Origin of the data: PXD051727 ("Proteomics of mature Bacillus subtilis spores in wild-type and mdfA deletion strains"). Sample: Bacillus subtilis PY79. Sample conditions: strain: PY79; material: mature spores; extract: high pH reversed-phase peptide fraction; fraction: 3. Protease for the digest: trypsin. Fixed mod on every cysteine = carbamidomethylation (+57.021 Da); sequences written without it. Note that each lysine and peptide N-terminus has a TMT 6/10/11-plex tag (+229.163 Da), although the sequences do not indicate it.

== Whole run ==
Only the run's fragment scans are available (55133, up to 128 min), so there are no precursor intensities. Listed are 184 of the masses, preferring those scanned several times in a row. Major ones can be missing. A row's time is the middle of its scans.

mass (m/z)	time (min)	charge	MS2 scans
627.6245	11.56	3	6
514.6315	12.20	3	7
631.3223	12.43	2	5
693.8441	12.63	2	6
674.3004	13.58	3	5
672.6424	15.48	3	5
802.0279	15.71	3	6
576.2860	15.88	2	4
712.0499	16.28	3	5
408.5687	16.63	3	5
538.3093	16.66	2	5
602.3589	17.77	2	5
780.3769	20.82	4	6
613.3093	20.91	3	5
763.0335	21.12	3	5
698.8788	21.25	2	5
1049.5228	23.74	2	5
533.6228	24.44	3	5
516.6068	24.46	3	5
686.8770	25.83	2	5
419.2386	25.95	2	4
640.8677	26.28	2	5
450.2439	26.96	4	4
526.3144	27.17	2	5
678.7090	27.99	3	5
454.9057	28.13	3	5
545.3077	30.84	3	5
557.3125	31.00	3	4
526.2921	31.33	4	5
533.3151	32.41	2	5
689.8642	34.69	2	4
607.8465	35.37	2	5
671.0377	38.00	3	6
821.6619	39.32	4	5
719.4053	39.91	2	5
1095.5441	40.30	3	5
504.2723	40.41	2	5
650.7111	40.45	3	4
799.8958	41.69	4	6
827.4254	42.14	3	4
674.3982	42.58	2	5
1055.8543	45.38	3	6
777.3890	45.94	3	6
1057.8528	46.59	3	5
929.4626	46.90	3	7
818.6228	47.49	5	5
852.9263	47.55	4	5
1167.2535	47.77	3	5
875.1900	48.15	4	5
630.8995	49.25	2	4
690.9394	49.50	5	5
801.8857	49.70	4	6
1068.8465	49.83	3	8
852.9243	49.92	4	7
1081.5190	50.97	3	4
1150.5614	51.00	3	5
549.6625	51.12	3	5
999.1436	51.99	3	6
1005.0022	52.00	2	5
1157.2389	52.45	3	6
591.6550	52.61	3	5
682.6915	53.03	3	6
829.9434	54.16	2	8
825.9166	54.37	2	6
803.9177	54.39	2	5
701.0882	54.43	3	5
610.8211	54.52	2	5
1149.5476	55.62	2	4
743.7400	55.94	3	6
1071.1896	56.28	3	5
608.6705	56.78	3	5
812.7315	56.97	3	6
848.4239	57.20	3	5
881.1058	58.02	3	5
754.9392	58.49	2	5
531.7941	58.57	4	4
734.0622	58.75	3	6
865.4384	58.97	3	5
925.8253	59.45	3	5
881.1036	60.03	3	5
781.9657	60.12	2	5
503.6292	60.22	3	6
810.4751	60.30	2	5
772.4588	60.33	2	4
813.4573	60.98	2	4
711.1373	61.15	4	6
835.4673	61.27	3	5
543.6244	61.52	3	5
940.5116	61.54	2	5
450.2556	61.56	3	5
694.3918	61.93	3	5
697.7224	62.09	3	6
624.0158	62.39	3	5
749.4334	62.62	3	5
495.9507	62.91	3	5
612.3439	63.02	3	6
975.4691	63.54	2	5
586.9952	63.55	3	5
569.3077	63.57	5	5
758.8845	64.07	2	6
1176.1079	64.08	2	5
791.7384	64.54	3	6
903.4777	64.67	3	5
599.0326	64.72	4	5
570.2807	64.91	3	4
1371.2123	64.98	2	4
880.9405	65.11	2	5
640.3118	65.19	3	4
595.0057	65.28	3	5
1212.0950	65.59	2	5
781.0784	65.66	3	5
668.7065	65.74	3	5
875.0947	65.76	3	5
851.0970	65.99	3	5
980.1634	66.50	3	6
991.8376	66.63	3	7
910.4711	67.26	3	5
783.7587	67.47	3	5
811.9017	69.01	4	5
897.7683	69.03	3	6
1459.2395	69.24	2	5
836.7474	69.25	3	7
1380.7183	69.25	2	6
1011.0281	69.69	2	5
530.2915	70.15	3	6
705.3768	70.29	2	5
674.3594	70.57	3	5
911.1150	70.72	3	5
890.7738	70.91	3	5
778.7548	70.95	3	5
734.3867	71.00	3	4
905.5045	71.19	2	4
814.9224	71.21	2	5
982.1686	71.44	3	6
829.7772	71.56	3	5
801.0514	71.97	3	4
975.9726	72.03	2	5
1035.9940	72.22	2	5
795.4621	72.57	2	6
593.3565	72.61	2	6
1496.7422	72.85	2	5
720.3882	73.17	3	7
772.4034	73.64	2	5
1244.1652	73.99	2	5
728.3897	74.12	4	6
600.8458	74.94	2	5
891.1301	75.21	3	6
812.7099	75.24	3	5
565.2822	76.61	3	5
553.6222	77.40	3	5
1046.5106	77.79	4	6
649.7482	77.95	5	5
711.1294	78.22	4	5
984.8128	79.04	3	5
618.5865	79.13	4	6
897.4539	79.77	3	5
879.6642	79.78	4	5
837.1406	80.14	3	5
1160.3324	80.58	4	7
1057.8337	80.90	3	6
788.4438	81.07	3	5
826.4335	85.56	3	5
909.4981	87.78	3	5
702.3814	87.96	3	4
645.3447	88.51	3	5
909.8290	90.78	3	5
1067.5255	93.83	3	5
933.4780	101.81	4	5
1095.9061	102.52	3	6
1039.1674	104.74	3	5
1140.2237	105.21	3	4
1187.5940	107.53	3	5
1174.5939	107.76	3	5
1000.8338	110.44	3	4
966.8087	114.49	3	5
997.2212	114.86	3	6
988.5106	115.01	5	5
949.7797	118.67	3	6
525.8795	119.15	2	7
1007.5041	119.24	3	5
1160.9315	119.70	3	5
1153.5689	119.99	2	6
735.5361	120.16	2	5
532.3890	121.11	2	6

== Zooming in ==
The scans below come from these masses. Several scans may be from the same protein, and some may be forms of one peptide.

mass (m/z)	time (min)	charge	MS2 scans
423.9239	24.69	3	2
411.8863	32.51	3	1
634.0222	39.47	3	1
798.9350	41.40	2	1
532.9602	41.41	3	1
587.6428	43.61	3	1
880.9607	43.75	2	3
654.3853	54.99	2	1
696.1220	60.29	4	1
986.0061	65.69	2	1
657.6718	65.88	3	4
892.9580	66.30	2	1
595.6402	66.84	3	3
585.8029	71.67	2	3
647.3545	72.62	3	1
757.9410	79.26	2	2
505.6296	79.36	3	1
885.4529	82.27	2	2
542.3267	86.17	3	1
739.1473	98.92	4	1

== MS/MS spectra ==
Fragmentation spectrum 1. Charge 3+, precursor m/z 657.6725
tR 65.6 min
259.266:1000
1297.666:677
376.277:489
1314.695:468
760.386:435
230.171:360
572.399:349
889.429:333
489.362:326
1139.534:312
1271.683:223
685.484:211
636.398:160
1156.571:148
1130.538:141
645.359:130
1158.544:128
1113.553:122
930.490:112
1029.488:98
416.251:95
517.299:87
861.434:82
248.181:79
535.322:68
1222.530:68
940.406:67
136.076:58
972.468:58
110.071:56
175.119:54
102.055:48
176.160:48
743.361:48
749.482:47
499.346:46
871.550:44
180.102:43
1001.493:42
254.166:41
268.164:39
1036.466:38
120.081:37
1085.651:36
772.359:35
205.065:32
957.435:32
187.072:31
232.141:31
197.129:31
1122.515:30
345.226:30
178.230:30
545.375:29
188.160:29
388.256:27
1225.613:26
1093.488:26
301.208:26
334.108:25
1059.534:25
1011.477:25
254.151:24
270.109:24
Possible peptides:
1. WTQDEM(+15.99)GEIM(+15.99)IK (confident)
Ions assigned: 102.06 E immonium | 230.17 intact tag | 334.11 internal EM(+15.99)G | 376.28 y(1) | 388.26 a(1) | 416.25 b(1) | 489.36 y(2) | 517.30 b(2) | 572.40 y(3)-CH4SO | 636.40 y(3) | 645.36 b(3) | 685.48 y(4)-CH4SO | 743.36 b(4)-NH3 | 749.48 y(4) | 760.39 b(4) | 861.43 a(5) | 871.55 y(6)-CH4SO | 889.43 b(5) | 972.47 b(6)-CH4SO | 1029.49 b(7)-CH4SO | 1036.47 b(6) | 1093.49 b(7) | 1222.53 b(8)

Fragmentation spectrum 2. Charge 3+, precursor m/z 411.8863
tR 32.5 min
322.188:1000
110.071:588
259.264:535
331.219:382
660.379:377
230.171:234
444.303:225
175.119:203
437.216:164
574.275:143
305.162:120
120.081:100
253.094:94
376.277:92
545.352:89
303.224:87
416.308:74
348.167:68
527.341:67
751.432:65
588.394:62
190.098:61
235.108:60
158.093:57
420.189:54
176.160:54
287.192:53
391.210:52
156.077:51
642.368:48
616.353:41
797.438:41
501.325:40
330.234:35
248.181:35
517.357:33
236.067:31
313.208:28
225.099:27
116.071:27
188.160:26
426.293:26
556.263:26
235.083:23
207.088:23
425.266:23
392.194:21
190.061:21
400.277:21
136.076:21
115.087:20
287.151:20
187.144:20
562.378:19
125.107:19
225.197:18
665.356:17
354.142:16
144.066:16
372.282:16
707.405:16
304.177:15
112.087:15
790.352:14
Possible peptides:
1. TLTDHN(+0.98)FR (confident)
Ions assigned: 110.07 H immonium | 112.09 R-NH3 immonium | 120.08 F immonium | 158.09 y(1)-NH3 | 175.12 y(1) | 225.10 internal DH-CO | 230.17 intact tag | 253.09 internal DH | 303.22 a(1) | 304.18 y(2)-H2O | 305.16 y(2)-NH3 | 322.19 y(2) | 331.22 b(1) | 354.14 internal TDH | 416.31 a(2) | 420.19 y(3)-NH3 | 426.29 b(2)-H2O | 437.22 y(3) | 444.30 b(2) | 517.36 a(3) | 527.34 b(3)-H2O | 545.35 b(3) | 556.26 y(4)-H2O | 574.28 y(4) | 642.37 b(4)-H2O | 660.38 b(4) | 790.35 y(6) | 797.44 b(5)

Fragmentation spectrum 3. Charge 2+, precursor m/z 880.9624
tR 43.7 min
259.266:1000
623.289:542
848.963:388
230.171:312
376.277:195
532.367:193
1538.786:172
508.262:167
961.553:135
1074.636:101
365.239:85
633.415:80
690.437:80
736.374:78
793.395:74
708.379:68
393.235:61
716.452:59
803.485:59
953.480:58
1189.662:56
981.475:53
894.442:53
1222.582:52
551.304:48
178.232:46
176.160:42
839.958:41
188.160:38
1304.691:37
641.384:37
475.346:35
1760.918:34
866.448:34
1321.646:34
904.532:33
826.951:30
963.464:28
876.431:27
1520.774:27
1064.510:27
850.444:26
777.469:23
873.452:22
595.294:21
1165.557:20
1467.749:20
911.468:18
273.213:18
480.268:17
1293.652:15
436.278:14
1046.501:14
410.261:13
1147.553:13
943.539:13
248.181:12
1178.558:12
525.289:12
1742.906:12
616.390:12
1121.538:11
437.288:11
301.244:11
Possible peptides:
1. YDDIGTSM(+15.99)TGVK (confident)
Ions assigned: 230.17 intact tag | 365.24 a(1) | 376.28 y(1) | 393.24 b(1) | 475.35 y(2) | 480.27 a(2) | 508.26 b(2) | 532.37 y(3) | 595.29 a(3) | 616.39 y(4)-NH3 | 623.29 b(3) | 633.42 y(4) | 708.38 a(4) | 716.45 y(5)-CH4SO | 736.37 b(4) | 793.40 b(5) | 803.49 y(6)-CH4SO | 848.96 parent-CH4SO++ | 866.45 a(6) | 876.43 b(6)-H2O | 894.44 b(6) | 904.53 y(7)-CH4SO | 953.48 a(7) | 961.55 y(8)-CH4SO | 963.46 b(7)-H2O | 981.48 b(7) | 1064.51 b(8)-CH4SO | 1074.64 y(9)-CH4SO | 1165.56 b(9)-CH4SO | 1189.66 y(10)-CH4SO | 1222.58 b(10)-CH4SO | 1304.69 y(11)-CH4SO | 1321.65 b(11)-CH4SO | 1760.92 parent

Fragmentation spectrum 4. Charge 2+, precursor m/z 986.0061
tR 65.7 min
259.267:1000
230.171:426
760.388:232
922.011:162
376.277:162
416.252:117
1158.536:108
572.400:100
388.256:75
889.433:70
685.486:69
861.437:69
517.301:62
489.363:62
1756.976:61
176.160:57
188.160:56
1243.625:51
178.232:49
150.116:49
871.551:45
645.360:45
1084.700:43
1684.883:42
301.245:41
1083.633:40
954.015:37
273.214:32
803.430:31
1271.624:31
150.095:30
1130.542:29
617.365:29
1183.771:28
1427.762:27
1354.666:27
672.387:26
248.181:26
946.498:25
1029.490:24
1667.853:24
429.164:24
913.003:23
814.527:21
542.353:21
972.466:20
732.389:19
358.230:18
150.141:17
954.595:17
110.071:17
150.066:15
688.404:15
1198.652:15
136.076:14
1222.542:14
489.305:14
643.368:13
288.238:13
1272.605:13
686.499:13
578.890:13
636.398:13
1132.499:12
Same neutral mass as scan 1, in a different charge state and at about the same time. Recurring here: that scan's b(2), b(3), b(4), b(5), b(8), y(1), y(2) and y(3).
Possible peptides:
1. WTQDEM(+15.99)GEIM(+15.99)IK (confident)
Ions assigned: 230.17 intact tag | 376.28 y(1) | 388.26 a(1) | 416.25 b(1) | 489.31 a(2) | 489.36 y(2) | 517.30 b(2) | 572.40 y(3)-CH4SO | 617.37 a(3) | 636.40 y(3) | 645.36 b(3) | 685.49 y(4)-CH4SO | 732.39 a(4) | 760.39 b(4) | 814.53 y(5)-CH4SO | 861.44 a(5) | 871.55 y(6)-CH4SO | 889.43 b(5) | 954.02 parent-CH4SO++ | 972.47 b(6)-CH4SO | 1029.49 b(7)-CH4SO | 1158.54 b(8)-CH4SO | 1222.54 b(8) | 1271.62 b(9)-CH4SO

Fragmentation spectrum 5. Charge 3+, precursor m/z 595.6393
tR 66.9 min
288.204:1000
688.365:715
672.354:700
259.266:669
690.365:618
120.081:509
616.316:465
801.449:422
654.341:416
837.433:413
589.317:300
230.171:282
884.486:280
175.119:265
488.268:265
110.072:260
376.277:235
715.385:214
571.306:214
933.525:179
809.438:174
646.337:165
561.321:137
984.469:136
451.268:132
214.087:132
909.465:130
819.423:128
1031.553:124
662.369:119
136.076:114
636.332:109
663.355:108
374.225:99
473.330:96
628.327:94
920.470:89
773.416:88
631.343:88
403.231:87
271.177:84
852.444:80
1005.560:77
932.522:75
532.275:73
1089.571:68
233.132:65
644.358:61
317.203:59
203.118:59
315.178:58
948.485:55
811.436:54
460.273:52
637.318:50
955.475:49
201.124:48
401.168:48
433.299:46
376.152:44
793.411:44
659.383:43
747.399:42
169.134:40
Possible peptides:
1. SGNTTFM(+15.99)IGVEDIR (confident)
Ions assigned: 120.08 F immonium | 175.12 y(1) | 230.17 intact tag | 271.18 y(2)-NH3 | 288.20 y(2) | 317.20 b(1) | 374.23 b(2) | 401.17 internal GVED | 403.23 y(3) | 460.27 a(3) | 488.27 b(3) | 532.28 y(4) | 561.32 a(4) | 571.31 b(4)-H2O | 589.32 b(4) | 631.34 y(5) | 662.37 a(5) | 672.35 b(5)-H2O | 688.37 y(6) | 690.37 b(5) | 801.45 y(7) | 809.44 a(6) | 819.42 b(6)-H2O | 837.43 b(6) | 884.49 y(8)-CH4SO | 920.47 b(7)-CH4SO | 948.49 y(8) | 984.47 b(7) | 1031.55 y(9)-CH4SO
Probably mixed in: EAADVHGLVPDYLR, charge 3, m/z 595.32; its peaks: 451.27 y(3) | 616.32 b(4) | 715.39 b(5) | 852.44 b(6) | 909.47 b(7) | 932.52 y(8)

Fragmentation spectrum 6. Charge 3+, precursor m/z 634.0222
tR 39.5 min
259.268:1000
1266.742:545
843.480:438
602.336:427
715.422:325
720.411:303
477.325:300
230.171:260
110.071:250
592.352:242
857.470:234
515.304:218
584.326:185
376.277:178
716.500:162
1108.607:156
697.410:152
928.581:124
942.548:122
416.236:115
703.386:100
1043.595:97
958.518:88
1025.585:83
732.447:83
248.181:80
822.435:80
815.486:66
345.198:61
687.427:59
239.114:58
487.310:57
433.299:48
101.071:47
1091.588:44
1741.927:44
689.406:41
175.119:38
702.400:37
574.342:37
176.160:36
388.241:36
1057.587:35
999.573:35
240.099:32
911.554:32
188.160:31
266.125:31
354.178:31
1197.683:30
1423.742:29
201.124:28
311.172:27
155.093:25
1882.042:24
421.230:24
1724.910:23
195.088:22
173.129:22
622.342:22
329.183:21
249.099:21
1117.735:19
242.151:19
Possible peptides:
1. DAVSLQVTHQDTK (confident)
Ions assigned: 101.07 Q immonium | 110.07 H immonium | 173.13 internal SL-CO | 201.12 internal SL | 230.17 intact tag | 239.11 internal TH | 242.15 internal LQ | 266.13 internal HQ | 311.17 internal SLQ-H2O | 329.18 internal SLQ | 345.20 b(1) | 376.28 y(1) | 388.24 a(2) | 416.24 b(2) | 477.33 y(2) | 487.31 a(3) | 515.30 b(3) | 574.34 y(3)-H2O | 584.33 b(4)-H2O | 592.35 y(3) | 602.34 b(4) | 687.43 a(5) | 697.41 b(5)-H2O | 702.40 y(4)-H2O | 703.39 y(4)-NH3 | 715.42 b(5) | 720.41 y(4) | 815.49 a(6) | 843.48 b(6) | 857.47 y(5) | 942.55 b(7) | 958.52 y(6) | 1025.59 b(8)-H2O | 1043.60 b(8) | 1057.59 y(7) | 1423.74 b(11)

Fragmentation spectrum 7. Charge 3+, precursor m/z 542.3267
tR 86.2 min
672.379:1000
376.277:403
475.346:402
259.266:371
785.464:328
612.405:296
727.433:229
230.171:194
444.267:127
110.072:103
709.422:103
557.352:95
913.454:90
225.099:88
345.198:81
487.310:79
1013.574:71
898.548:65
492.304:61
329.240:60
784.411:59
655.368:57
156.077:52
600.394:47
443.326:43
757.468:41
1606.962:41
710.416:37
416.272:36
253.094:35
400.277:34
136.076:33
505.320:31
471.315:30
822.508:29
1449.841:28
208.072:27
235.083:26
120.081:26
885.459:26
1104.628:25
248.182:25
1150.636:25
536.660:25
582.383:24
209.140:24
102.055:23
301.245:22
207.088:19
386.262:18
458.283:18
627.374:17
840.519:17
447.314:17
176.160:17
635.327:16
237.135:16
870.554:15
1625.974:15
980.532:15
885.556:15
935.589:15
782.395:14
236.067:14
Possible peptides:
1. DVLDLIDHVK (confident)
Ions assigned: 110.07 H immonium | 209.14 internal HV-CO | 225.10 internal DH-CO | 230.17 intact tag | 237.14 internal HV | 253.09 internal DH | 345.20 b(1) | 376.28 y(1) | 416.27 a(2) | 444.27 b(2) | 475.35 y(2) | 557.35 b(3) | 612.41 y(3) | 672.38 b(4) | 709.42 y(4)-H2O | 727.43 y(4) | 757.47 a(5) | 785.46 b(5) | 822.51 y(5)-H2O | 840.52 y(5) | 870.55 a(6) | 898.55 b(6) | 935.59 y(6)-H2O | 1013.57 b(7) | 1150.64 b(8)

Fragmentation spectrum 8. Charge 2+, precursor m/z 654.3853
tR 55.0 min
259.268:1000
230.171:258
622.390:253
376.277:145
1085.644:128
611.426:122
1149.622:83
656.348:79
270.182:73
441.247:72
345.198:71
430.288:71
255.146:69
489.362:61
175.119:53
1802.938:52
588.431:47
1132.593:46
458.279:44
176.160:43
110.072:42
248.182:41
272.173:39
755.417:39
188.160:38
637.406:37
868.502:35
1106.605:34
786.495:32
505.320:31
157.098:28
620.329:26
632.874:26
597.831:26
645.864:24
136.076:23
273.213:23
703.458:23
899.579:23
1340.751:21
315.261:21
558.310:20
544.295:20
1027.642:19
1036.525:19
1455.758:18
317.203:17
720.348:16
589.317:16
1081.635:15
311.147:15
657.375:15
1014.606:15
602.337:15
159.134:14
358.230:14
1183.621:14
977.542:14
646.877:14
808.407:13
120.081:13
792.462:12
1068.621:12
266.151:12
Possible peptides:
1. DIM(+15.99)DVIK (probable)
Ions assigned: 230.17 intact tag | 317.20 a(1) | 345.20 b(1) | 376.28 y(1) | 430.29 a(2) | 458.28 b(2) | 489.36 y(2) | 588.43 y(3) | 622.39 parent-CH4SO++ | 656.35 b(4)-CH4SO | 703.46 y(4) | 720.35 b(4) | 755.42 b(5)-CH4SO | 786.50 y(5)-CH4SO | 868.50 b(6)-CH4SO | 899.58 y(6)-CH4SO

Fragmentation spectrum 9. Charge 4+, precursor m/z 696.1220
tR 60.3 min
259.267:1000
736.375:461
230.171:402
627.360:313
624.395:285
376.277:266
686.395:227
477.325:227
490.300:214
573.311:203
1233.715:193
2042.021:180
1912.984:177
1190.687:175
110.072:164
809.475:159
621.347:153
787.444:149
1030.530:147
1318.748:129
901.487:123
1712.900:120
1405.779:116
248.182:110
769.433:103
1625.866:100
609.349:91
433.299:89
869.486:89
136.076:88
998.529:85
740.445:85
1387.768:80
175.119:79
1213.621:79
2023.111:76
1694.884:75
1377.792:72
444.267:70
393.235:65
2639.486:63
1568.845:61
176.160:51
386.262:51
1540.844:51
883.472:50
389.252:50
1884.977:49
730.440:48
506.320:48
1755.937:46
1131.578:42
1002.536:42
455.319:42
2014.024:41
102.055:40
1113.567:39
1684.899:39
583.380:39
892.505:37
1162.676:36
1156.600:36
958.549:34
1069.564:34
Possible peptides:
1. YLDDPKQSYGSAEEIHTITR (probable)
Ions assigned: 102.06 E immonium | 110.07 H immonium | 136.08 Y immonium | 175.12 y(1) | 230.17 intact tag | 389.25 y(3) | 393.24 b(1) | 455.32 internal PK | 490.30 y(4) | 506.32 b(2) | 583.38 internal PKQ | 609.35 y(5)-H2O | 621.35 b(3) | 627.36 y(5) | 736.38 b(4) | 740.45 y(6) | 869.49 y(7) | 883.47 b(12)-H2O++ | 998.53 y(8) | 1069.56 y(9) | 1156.60 y(10) | 1190.69 b(6) | 1213.62 y(11) | 1318.75 b(7) | 1377.79 a(8) | 1387.77 b(8)-H2O | 1405.78 b(8) | 1540.84 a(9) | 1568.85 b(9) | 1625.87 b(10) | 1684.90 a(11) | 1694.88 b(11)-H2O | 1712.90 b(11) | 1884.98 a(13) | 1912.98 b(13) | 2014.02 a(14) | 2042.02 b(14)
Probably mixed in: VDEITNETM(+15.99)GQFTK, charge 3, m/z 696.37; its peaks: 376.28 y(1) | 444.27 b(2) | 477.33 y(2) | 573.31 b(3) | 624.40 y(3) | 686.40 b(4) | 787.44 b(5) | 809.48 y(5) | 901.49 b(6) | 1030.53 b(7) | 1131.58 b(8)

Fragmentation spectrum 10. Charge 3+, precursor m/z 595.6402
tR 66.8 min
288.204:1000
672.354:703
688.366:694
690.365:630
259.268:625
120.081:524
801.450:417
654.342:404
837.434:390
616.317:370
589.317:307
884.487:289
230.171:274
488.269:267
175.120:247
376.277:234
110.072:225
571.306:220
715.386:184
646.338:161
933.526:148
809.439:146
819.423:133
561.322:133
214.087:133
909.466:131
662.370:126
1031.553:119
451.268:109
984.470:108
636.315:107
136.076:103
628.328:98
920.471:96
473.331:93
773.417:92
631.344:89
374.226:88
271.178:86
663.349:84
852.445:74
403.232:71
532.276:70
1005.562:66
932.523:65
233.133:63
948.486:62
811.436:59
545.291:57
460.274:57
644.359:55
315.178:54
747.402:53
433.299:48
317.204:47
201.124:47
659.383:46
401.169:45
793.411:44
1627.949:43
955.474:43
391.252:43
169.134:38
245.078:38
The same precursor as scan 5 and at about the same time. Recurring here: that scan's y(1), y(2), y(3), y(4), y(5), y(6), y(7) and y(8).
Possible peptides:
1. SGNTTFM(+15.99)IGVEDIR (confident)
Ions assigned: 120.08 F immonium | 175.12 y(1) | 230.17 intact tag | 245.08 internal ED | 271.18 y(2)-NH3 | 288.20 y(2) | 317.20 b(1) | 374.23 b(2) | 401.17 internal GVED | 403.23 y(3) | 460.27 a(3) | 488.27 b(3) | 532.28 y(4) | 561.32 a(4) | 571.31 b(4)-H2O | 589.32 b(4) | 631.34 y(5) | 662.37 a(5) | 672.35 b(5)-H2O | 688.37 y(6) | 690.37 b(5) | 801.45 y(7) | 809.44 a(6) | 819.42 b(6)-H2O | 837.43 b(6) | 884.49 y(8)-CH4SO | 920.47 b(7)-CH4SO | 948.49 y(8) | 984.47 b(7) | 1031.55 y(9)-CH4SO
Probably mixed in: EAADVHGLVPDYLR, charge 3, m/z 595.32; its peaks: 451.27 y(3) | 616.32 b(4) | 663.35 y(5) | 715.39 b(5) | 852.45 b(6) | 909.47 b(7) | 932.52 y(8)

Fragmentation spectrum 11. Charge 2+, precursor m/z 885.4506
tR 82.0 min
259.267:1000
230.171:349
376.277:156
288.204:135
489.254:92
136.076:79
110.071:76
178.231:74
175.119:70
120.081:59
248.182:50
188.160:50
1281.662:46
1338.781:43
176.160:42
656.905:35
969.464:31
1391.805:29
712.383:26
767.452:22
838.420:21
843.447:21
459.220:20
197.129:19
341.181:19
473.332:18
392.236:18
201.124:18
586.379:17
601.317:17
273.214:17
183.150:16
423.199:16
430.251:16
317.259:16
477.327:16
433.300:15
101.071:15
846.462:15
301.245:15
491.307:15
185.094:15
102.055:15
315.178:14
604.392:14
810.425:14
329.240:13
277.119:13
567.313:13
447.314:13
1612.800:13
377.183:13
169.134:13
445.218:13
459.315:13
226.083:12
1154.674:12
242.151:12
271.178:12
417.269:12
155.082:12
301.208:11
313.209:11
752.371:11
Compared with scan 5, this peptide measures about 15.01 Da lighter. The peaks in common include scan 5's y(1) and y(2). Shifted by that mass: scan 5's b(7) to 969.46.
Possible peptides:
1. SGN(+0.98)TTFMIGVEDIR (likely)
Ions assigned: 102.06 E immonium | 120.08 F immonium | 175.12 y(1) | 230.17 intact tag | 271.18 y(2)-NH3 | 288.20 y(2) | 489.25 b(3) | 810.43 a(6) | 838.42 b(6) | 969.46 b(7) | 1281.66 y(11)

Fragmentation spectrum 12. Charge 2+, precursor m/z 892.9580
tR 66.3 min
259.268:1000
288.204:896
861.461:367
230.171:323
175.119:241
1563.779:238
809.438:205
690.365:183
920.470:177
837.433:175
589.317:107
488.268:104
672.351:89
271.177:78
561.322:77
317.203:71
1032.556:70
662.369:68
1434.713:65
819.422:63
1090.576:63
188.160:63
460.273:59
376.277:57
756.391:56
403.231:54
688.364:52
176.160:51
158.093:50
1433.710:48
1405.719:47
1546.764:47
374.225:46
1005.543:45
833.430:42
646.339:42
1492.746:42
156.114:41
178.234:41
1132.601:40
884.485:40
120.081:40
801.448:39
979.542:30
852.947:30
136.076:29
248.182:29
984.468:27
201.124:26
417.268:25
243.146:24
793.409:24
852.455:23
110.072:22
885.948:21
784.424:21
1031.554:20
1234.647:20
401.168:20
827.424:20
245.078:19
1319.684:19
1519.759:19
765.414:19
The same neutral mass as scan 10, in a different charge state and at about the same time. Shared peaks include that scan's b(5), b(6), b(7), y(1), y(2), y(3), y(6) and y(7).
Possible peptides:
1. SGNTTFM(+15.99)IGVEDIR (confident)
Ions assigned: 120.08 F immonium | 158.09 y(1)-NH3 | 175.12 y(1) | 230.17 intact tag | 271.18 y(2)-NH3 | 288.20 y(2) | 317.20 b(1) | 374.23 b(2) | 401.17 internal GVED | 403.23 y(3) | 460.27 a(3) | 488.27 b(3) | 561.32 a(4) | 589.32 b(4) | 662.37 a(5) | 672.35 b(5)-H2O | 688.36 y(6) | 690.37 b(5) | 784.42 y(7)-NH3 | 801.45 y(7) | 809.44 a(6) | 819.42 b(6)-H2O | 837.43 b(6) | 884.49 y(8)-CH4SO | 920.47 b(7)-CH4SO | 984.47 b(7) | 1031.55 y(9)-CH4SO | 1090.58 b(9)-CH4SO | 1132.60 y(10)-CH4SO | 1433.71 b(12)-CH4SO | 1434.71 b(12)-CH4SO 13C

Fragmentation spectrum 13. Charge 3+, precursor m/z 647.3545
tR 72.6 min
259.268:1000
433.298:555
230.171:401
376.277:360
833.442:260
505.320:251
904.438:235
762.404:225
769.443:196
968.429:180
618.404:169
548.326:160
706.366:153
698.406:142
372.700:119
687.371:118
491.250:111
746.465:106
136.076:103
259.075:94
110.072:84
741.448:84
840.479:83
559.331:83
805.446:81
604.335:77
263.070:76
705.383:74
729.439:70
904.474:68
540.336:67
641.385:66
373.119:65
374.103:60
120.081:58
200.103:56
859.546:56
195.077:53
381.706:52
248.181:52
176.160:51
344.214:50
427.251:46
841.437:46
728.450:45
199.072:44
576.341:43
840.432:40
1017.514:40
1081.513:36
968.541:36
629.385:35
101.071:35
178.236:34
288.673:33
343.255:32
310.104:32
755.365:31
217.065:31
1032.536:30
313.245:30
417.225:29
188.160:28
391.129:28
Possible peptides:
1. ISEM(+15.99)M(+15.99)DIIQIEK (confident)
Ions assigned: 101.07 Q immonium | 230.17 intact tag | 343.26 b(1) | 376.28 y(1) | 505.32 y(2) | 559.33 b(3) | 618.40 y(3) | 706.37 b(4) | 728.45 y(4)-H2O | 729.44 y(4)-NH3 | 746.47 y(4) | 859.55 y(5) | 968.43 b(6) | 1017.51 b(7)-CH4SO | 1081.51 b(7)

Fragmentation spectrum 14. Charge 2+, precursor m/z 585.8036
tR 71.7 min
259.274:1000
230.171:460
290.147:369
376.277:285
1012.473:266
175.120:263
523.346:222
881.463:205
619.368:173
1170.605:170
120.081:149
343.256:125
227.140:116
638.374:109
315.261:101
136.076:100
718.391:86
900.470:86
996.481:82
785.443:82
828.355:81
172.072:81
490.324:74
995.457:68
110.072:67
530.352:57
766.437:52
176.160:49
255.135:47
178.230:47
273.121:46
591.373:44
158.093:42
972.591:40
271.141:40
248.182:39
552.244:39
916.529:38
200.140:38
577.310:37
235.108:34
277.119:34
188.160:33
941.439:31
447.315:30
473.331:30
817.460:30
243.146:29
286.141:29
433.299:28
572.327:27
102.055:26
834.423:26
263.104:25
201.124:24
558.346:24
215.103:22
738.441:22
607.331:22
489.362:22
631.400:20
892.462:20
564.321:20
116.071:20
Possible peptides:
1. IFEFDDR (confident)
Ions assigned: 102.06 E immonium | 120.08 F immonium | 158.09 y(1)-NH3 | 175.12 y(1) | 230.17 intact tag | 273.12 y(2)-NH3 | 290.15 y(2) | 315.26 a(1) | 343.26 b(1) | 490.32 b(2) | 552.24 y(4) | 591.37 a(3) | 619.37 b(3) | 738.44 a(4) | 766.44 b(4) | 828.36 y(6) | 881.46 b(5) | 1170.61 parent

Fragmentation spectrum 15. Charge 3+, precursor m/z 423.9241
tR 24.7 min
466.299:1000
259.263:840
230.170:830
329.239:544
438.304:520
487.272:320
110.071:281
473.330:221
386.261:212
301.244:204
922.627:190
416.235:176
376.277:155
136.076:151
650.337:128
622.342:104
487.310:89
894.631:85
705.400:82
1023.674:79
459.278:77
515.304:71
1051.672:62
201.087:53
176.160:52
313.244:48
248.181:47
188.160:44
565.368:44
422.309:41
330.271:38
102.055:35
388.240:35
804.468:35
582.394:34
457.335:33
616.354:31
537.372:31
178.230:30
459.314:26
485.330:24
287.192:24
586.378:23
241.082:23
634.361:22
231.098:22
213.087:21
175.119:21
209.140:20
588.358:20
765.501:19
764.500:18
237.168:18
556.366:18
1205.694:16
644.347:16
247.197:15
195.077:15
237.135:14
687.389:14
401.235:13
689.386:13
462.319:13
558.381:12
Possible peptides:
1. VHVKEEA (confident)
Ions assigned: 102.06 E immonium | 110.07 H immonium | 201.09 y(2)-H2O | 209.14 internal HV-CO | 230.17 intact tag | 237.14 internal HV | 301.24 a(1) | 329.24 b(1) | 438.30 a(2) | 457.34 internal VK | 459.31 internal KE-CO | 466.30 b(2) | 487.31 internal KE | 537.37 a(3) | 565.37 b(3) | 586.38 internal VKE | 616.35 internal KEE | 687.39 y(4)-H2O | 705.40 y(4) | 804.47 y(5) | 894.63 a(4) | 922.63 b(4) | 1023.67 a(5) | 1051.67 b(5)

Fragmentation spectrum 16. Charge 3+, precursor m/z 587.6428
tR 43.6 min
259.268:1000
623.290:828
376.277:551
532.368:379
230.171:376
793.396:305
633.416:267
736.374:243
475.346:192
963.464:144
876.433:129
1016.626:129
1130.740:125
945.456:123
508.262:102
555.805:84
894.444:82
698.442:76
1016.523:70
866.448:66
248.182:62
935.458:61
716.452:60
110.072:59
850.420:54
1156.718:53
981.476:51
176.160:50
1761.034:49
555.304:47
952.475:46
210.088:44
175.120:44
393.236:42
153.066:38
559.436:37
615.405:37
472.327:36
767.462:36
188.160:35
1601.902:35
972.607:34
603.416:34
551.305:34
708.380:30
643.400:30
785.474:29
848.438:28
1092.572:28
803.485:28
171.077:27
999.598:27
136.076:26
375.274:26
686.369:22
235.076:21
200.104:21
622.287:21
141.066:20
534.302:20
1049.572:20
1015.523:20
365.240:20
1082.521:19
Same neutral mass as scan 3, at another charge and at about the same time. The peaks in common include that scan's b(4), b(5), b(6), b(7), y(1), y(2), y(3) and y(4).
Possible peptides:
1. YDDIGTSM(+15.99)TGVK (confident)
Ions assigned: 136.08 Y immonium | 230.17 intact tag | 235.08 internal SM(+15.99) | 365.24 a(1) | 376.28 y(1) | 393.24 b(1) | 475.35 y(2) | 508.26 b(2) | 532.37 y(3) | 615.41 y(4)-H2O | 623.29 b(3) | 633.42 y(4) | 708.38 a(4) | 716.45 y(5)-CH4SO | 736.37 b(4) | 793.40 b(5) | 803.49 y(6)-CH4SO | 866.45 a(6) | 876.43 b(6)-H2O | 894.44 b(6) | 963.46 b(7)-H2O | 981.48 b(7)

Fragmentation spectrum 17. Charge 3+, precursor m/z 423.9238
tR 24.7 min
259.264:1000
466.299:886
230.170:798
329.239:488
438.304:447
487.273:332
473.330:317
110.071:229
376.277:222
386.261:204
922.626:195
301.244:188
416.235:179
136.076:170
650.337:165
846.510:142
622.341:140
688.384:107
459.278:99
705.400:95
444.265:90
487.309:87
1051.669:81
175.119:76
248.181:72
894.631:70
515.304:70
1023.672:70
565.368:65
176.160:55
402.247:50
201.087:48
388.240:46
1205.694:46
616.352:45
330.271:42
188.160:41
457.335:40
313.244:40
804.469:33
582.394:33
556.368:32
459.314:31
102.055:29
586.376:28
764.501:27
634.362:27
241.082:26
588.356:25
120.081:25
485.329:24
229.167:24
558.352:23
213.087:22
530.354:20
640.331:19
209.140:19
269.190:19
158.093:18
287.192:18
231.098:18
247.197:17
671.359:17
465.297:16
Same precursor as scan 15 and at about the same time. Recurring here: that scan's b(1), b(2), b(3), b(4), b(5), y(4) and y(5).
Possible peptides:
1. VHVKEEA (probable)
Ions assigned: 102.06 E immonium | 110.07 H immonium | 201.09 y(2)-H2O | 230.17 intact tag | 301.24 a(1) | 329.24 b(1) | 438.30 a(2) | 466.30 b(2) | 565.37 b(3) | 586.38 internal VKE | 616.35 internal KEE | 705.40 y(4) | 804.47 y(5) | 894.63 a(4) | 922.63 b(4) | 1023.67 a(5) | 1051.67 b(5)

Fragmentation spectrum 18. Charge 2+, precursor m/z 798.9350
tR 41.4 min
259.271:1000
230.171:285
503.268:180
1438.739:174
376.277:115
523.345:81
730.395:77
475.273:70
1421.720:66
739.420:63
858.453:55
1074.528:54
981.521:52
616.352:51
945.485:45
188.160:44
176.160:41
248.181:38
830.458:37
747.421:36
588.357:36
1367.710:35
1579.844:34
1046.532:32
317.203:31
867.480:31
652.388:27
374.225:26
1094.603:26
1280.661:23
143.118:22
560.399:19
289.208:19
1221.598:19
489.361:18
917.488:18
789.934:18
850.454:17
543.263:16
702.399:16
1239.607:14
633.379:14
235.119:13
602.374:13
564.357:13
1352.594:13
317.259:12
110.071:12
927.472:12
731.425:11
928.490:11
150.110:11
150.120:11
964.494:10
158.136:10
Possible peptides:
1. SGEINQSEFK (confident)
Ions assigned: 230.17 intact tag | 289.21 a(1) | 317.20 b(1) | 374.23 b(2) | 376.28 y(1) | 475.27 a(3) | 503.27 b(3) | 523.35 y(2) | 588.36 a(4) | 616.35 b(4) | 652.39 y(3) | 702.40 a(5) | 730.40 b(5) | 739.42 y(4) | 789.93 parent-H2O++ | 830.46 a(6) | 850.45 y(5)-NH3 | 858.45 b(6) | 867.48 y(5) | 917.49 a(7) | 927.47 b(7)-H2O | 945.49 b(7) | 964.49 y(6)-NH3 | 981.52 y(6) | 1046.53 a(8) | 1074.53 b(8) | 1094.60 y(7) | 1221.60 b(9) | 1280.66 y(9)

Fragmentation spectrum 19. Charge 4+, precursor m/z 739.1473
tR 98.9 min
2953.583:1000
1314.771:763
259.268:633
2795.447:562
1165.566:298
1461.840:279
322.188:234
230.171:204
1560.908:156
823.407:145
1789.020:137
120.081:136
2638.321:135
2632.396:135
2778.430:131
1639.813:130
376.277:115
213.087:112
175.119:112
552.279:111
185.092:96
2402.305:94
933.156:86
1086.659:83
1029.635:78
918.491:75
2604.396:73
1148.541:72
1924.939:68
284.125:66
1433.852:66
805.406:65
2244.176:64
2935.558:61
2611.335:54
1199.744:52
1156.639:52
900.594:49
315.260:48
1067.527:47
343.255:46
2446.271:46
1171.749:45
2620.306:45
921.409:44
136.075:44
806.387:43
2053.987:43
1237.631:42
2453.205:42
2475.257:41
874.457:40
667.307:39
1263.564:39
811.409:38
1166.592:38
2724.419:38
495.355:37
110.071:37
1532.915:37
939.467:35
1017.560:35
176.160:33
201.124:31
Possible peptides:
1. LAKEEGLDFVLDNLDRDTEFR (confident)
Ions assigned: 120.08 F immonium | 175.12 y(1) | 230.17 intact tag | 315.26 a(1) | 322.19 y(2) | 343.26 b(1) | 552.28 y(4) | 667.31 y(5) | 806.39 y(6)-NH3 | 811.41 y(13)-H2O++ | 823.41 y(6) | 900.59 b(4) | 921.41 y(7)-NH3 | 1029.64 b(5) | 1086.66 b(6) | 1148.54 y(9)-NH3 | 1165.57 y(9) | 1171.75 a(7) | 1199.74 b(7) | 1263.56 y(10)-NH3 | 1314.77 b(8) | 1433.85 a(9) | 1461.84 b(9) | 1532.92 a(10) | 1560.91 b(10) | 1639.81 y(13) | 1789.02 b(12) | 1924.94 y(16) | 2053.99 y(17) | 2402.31 b(17) | 2604.40 a(19) | 2611.34 y(20) | 2632.40 b(19) | 2953.58 parent

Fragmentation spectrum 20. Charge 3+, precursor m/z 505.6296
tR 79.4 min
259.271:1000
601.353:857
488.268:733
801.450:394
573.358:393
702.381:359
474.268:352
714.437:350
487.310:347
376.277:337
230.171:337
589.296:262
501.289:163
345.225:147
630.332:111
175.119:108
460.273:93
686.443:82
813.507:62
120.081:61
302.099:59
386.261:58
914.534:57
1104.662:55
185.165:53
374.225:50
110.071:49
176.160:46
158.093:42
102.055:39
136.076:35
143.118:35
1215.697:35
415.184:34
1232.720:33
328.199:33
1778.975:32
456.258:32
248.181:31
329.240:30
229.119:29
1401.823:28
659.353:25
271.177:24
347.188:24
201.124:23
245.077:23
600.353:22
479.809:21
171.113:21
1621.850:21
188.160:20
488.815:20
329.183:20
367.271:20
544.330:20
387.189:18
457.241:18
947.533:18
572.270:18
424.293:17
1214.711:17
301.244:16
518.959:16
Possible peptides:
1. GSNLLVLDEGIR (confident)
Ions assigned: 102.06 E immonium | 143.12 internal GI-CO | 158.09 y(1)-NH3 | 171.11 internal GI | 175.12 y(1) | 201.12 internal LD-CO | 229.12 internal LD | 230.17 intact tag | 245.08 internal DE | 271.18 y(2)-NH3 | 302.10 internal DEG | 328.20 y(3)-NH3 | 345.23 y(3) | 374.23 b(2) | 415.18 internal LDEG | 456.26 y(4)-H2O | 457.24 y(4)-NH3 | 460.27 a(3) | 474.27 y(4) | 488.27 b(3) | 572.27 y(5)-NH3 | 573.36 a(4) | 589.30 y(5) | 601.35 b(4) | 686.44 a(5) | 702.38 y(6) | 714.44 b(5) | 801.45 y(7) | 813.51 b(6) | 914.53 y(8)

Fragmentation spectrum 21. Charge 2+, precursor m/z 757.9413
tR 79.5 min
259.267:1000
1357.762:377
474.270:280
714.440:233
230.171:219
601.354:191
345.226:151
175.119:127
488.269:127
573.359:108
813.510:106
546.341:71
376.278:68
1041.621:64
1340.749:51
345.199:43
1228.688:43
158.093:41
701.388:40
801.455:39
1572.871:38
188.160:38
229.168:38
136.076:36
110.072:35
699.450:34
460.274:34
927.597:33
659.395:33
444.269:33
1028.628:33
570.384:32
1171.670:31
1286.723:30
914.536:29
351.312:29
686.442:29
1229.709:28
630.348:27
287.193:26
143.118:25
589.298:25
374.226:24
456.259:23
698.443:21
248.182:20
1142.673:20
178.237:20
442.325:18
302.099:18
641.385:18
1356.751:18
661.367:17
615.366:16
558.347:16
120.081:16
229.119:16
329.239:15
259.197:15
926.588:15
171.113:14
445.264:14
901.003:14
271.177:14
Same neutral mass as scan 20, in a different charge state and at about the same time. Recurring here: that scan's b(5), b(6), y(1), y(3), y(4), y(5), y(7) and y(8).
Possible peptides:
1. GSNLLVLDEGIR (confident)
Ions assigned: 158.09 y(1)-NH3 | 175.12 y(1) | 230.17 intact tag | 259.20 a(1) | 271.18 y(2)-NH3 | 287.19 b(1) | 302.10 internal DEG | 345.23 y(3) | 374.23 b(2) | 456.26 y(4)-H2O | 460.27 a(3) | 474.27 y(4) | 488.27 b(3) | 573.36 a(4) | 589.30 y(5) | 601.35 b(4) | 686.44 a(5) | 714.44 b(5) | 801.46 y(7) | 813.51 b(6) | 914.54 y(8) | 926.59 b(7) | 1041.62 b(8) | 1228.69 y(11)

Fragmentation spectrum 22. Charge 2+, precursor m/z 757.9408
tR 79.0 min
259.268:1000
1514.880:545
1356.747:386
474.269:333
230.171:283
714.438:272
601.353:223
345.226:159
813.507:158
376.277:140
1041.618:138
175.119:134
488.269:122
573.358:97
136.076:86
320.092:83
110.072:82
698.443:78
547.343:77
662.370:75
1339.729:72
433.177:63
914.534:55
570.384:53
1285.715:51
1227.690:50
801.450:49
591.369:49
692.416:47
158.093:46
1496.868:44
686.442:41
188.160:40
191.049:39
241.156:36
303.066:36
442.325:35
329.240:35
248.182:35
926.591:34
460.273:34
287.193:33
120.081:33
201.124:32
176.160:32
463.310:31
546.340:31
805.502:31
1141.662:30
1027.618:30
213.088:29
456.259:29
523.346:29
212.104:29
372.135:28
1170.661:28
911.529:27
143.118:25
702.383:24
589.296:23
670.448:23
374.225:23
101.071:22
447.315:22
The same neutral mass as scan 20, in a different charge state and at about the same time. Recurring here: scan 20's b(6), y(1), y(3), y(4), y(5), y(6), y(7) and y(8).
Possible peptides:
1. GSNLLVLDEGIR (confident)
Ions assigned: 158.09 y(1)-NH3 | 175.12 y(1) | 230.17 intact tag | 287.19 b(1) | 345.23 y(3) | 374.23 b(2) | 456.26 y(4)-H2O | 460.27 a(3) | 474.27 y(4) | 488.27 b(3) | 573.36 a(4) | 589.30 y(5) | 601.35 b(4) | 686.44 a(5) | 702.38 y(6) | 714.44 b(5) | 801.45 y(7) | 813.51 b(6) | 914.53 y(8) | 926.59 b(7) | 1027.62 y(9) | 1041.62 b(8) | 1141.66 y(10) | 1170.66 b(9) | 1227.69 b(10) | 1514.88 parent

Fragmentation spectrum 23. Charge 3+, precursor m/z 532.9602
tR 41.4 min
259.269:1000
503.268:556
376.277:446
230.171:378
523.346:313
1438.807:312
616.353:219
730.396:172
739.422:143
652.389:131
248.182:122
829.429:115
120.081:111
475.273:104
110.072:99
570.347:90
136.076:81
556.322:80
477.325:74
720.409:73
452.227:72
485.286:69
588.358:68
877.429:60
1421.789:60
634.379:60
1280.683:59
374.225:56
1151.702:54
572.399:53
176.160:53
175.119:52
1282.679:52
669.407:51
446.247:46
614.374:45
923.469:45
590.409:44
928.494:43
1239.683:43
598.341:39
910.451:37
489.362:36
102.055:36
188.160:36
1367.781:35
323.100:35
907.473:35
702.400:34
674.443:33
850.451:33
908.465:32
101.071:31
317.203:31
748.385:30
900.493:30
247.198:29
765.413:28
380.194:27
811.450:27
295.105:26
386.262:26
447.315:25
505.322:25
The same neutral mass as scan 18, at another charge and at about the same time. Recurring here: that scan's b(3), b(4), b(5), y(1), y(2), y(3), y(4) and y(9).
Possible peptides:
1. SGEINQSEFK (confident)
Ions assigned: 101.07 Q immonium | 102.06 E immonium | 120.08 F immonium | 230.17 intact tag | 317.20 b(1) | 374.23 b(2) | 376.28 y(1) | 475.27 a(3) | 503.27 b(3) | 523.35 y(2) | 588.36 a(4) | 598.34 b(4)-H2O | 616.35 b(4) | 634.38 y(3)-H2O | 652.39 y(3) | 702.40 a(5) | 730.40 b(5) | 739.42 y(4) | 850.45 y(5)-NH3 | 1280.68 y(9)

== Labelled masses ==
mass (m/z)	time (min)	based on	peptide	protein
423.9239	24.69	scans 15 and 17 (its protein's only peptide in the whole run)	VHVKEEA	rplI (rests on one peptide)
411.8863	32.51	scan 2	TLTDHN(+0.98)FR	darA
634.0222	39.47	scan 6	DAVSLQVTHQDTK	gerKC
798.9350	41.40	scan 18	SGEINQSEFK	yhdP
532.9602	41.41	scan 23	SGEINQSEFK	yhdP
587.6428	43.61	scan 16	YDDIGTSM(+15.99)TGVK	opuAC
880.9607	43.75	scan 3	YDDIGTSM(+15.99)TGVK	opuAC
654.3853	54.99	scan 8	DIM(+15.99)DVIK	murB
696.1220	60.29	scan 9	YLDDPKQSYGSAEEIHTITR	opuAC
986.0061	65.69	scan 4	WTQDEM(+15.99)GEIM(+15.99)IK	opuAC
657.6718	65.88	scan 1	WTQDEM(+15.99)GEIM(+15.99)IK	opuAC
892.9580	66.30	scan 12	SGNTTFM(+15.99)IGVEDIR	darA
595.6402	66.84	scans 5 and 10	SGNTTFM(+15.99)IGVEDIR	darA
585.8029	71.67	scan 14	IFEFDDR	yhdP
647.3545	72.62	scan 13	ISEM(+15.99)M(+15.99)DIIQIEK	yhdP
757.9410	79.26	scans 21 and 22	GSNLLVLDEGIR	murB
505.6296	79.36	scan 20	GSNLLVLDEGIR	murB
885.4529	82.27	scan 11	SGN(+0.98)TTFMIGVEDIR (uncertain)	darA, if the peptide is right
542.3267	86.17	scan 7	DVLDLIDHVK	murB
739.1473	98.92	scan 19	LAKEEGLDFVLDNLDRDTEFR	gerKC

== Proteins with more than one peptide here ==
- Scans 1, 3, 4, 9 and 16: 3 peptides of Glycine betaine-binding protein OpuAC (opuAC, P46922). These scans cover residues 106-125, 144-155 and 262-273 of its 293 residues.
- Scans 2, 5, 10 and 12: 2 peptides of Cyclic di-AMP receptor A (darA, P37538). These scans cover residues 19-26 and 39-52 of its 109 residues. Scan 11 may belong here too.
- Scans 6 and 19: 2 peptides of Spore germination protein KC (gerKC, P49941). These scans cover residues 112-132 and 272-284 of its 407 residues.
- Scans 7, 8, 20, 21 and 22: 3 peptides of UDP-N-acetylenolpyruvoylglucosamine reductase (murB, P18579). These scans cover residues 48-54, 66-77 and 272-281 of its 303 residues.
- Scans 13, 14, 18 and 23: 3 peptides of UPF0053 protein YhdP (yhdP, O07585). These scans cover residues 194-203, 208-214 and 235-246 of its 444 residues.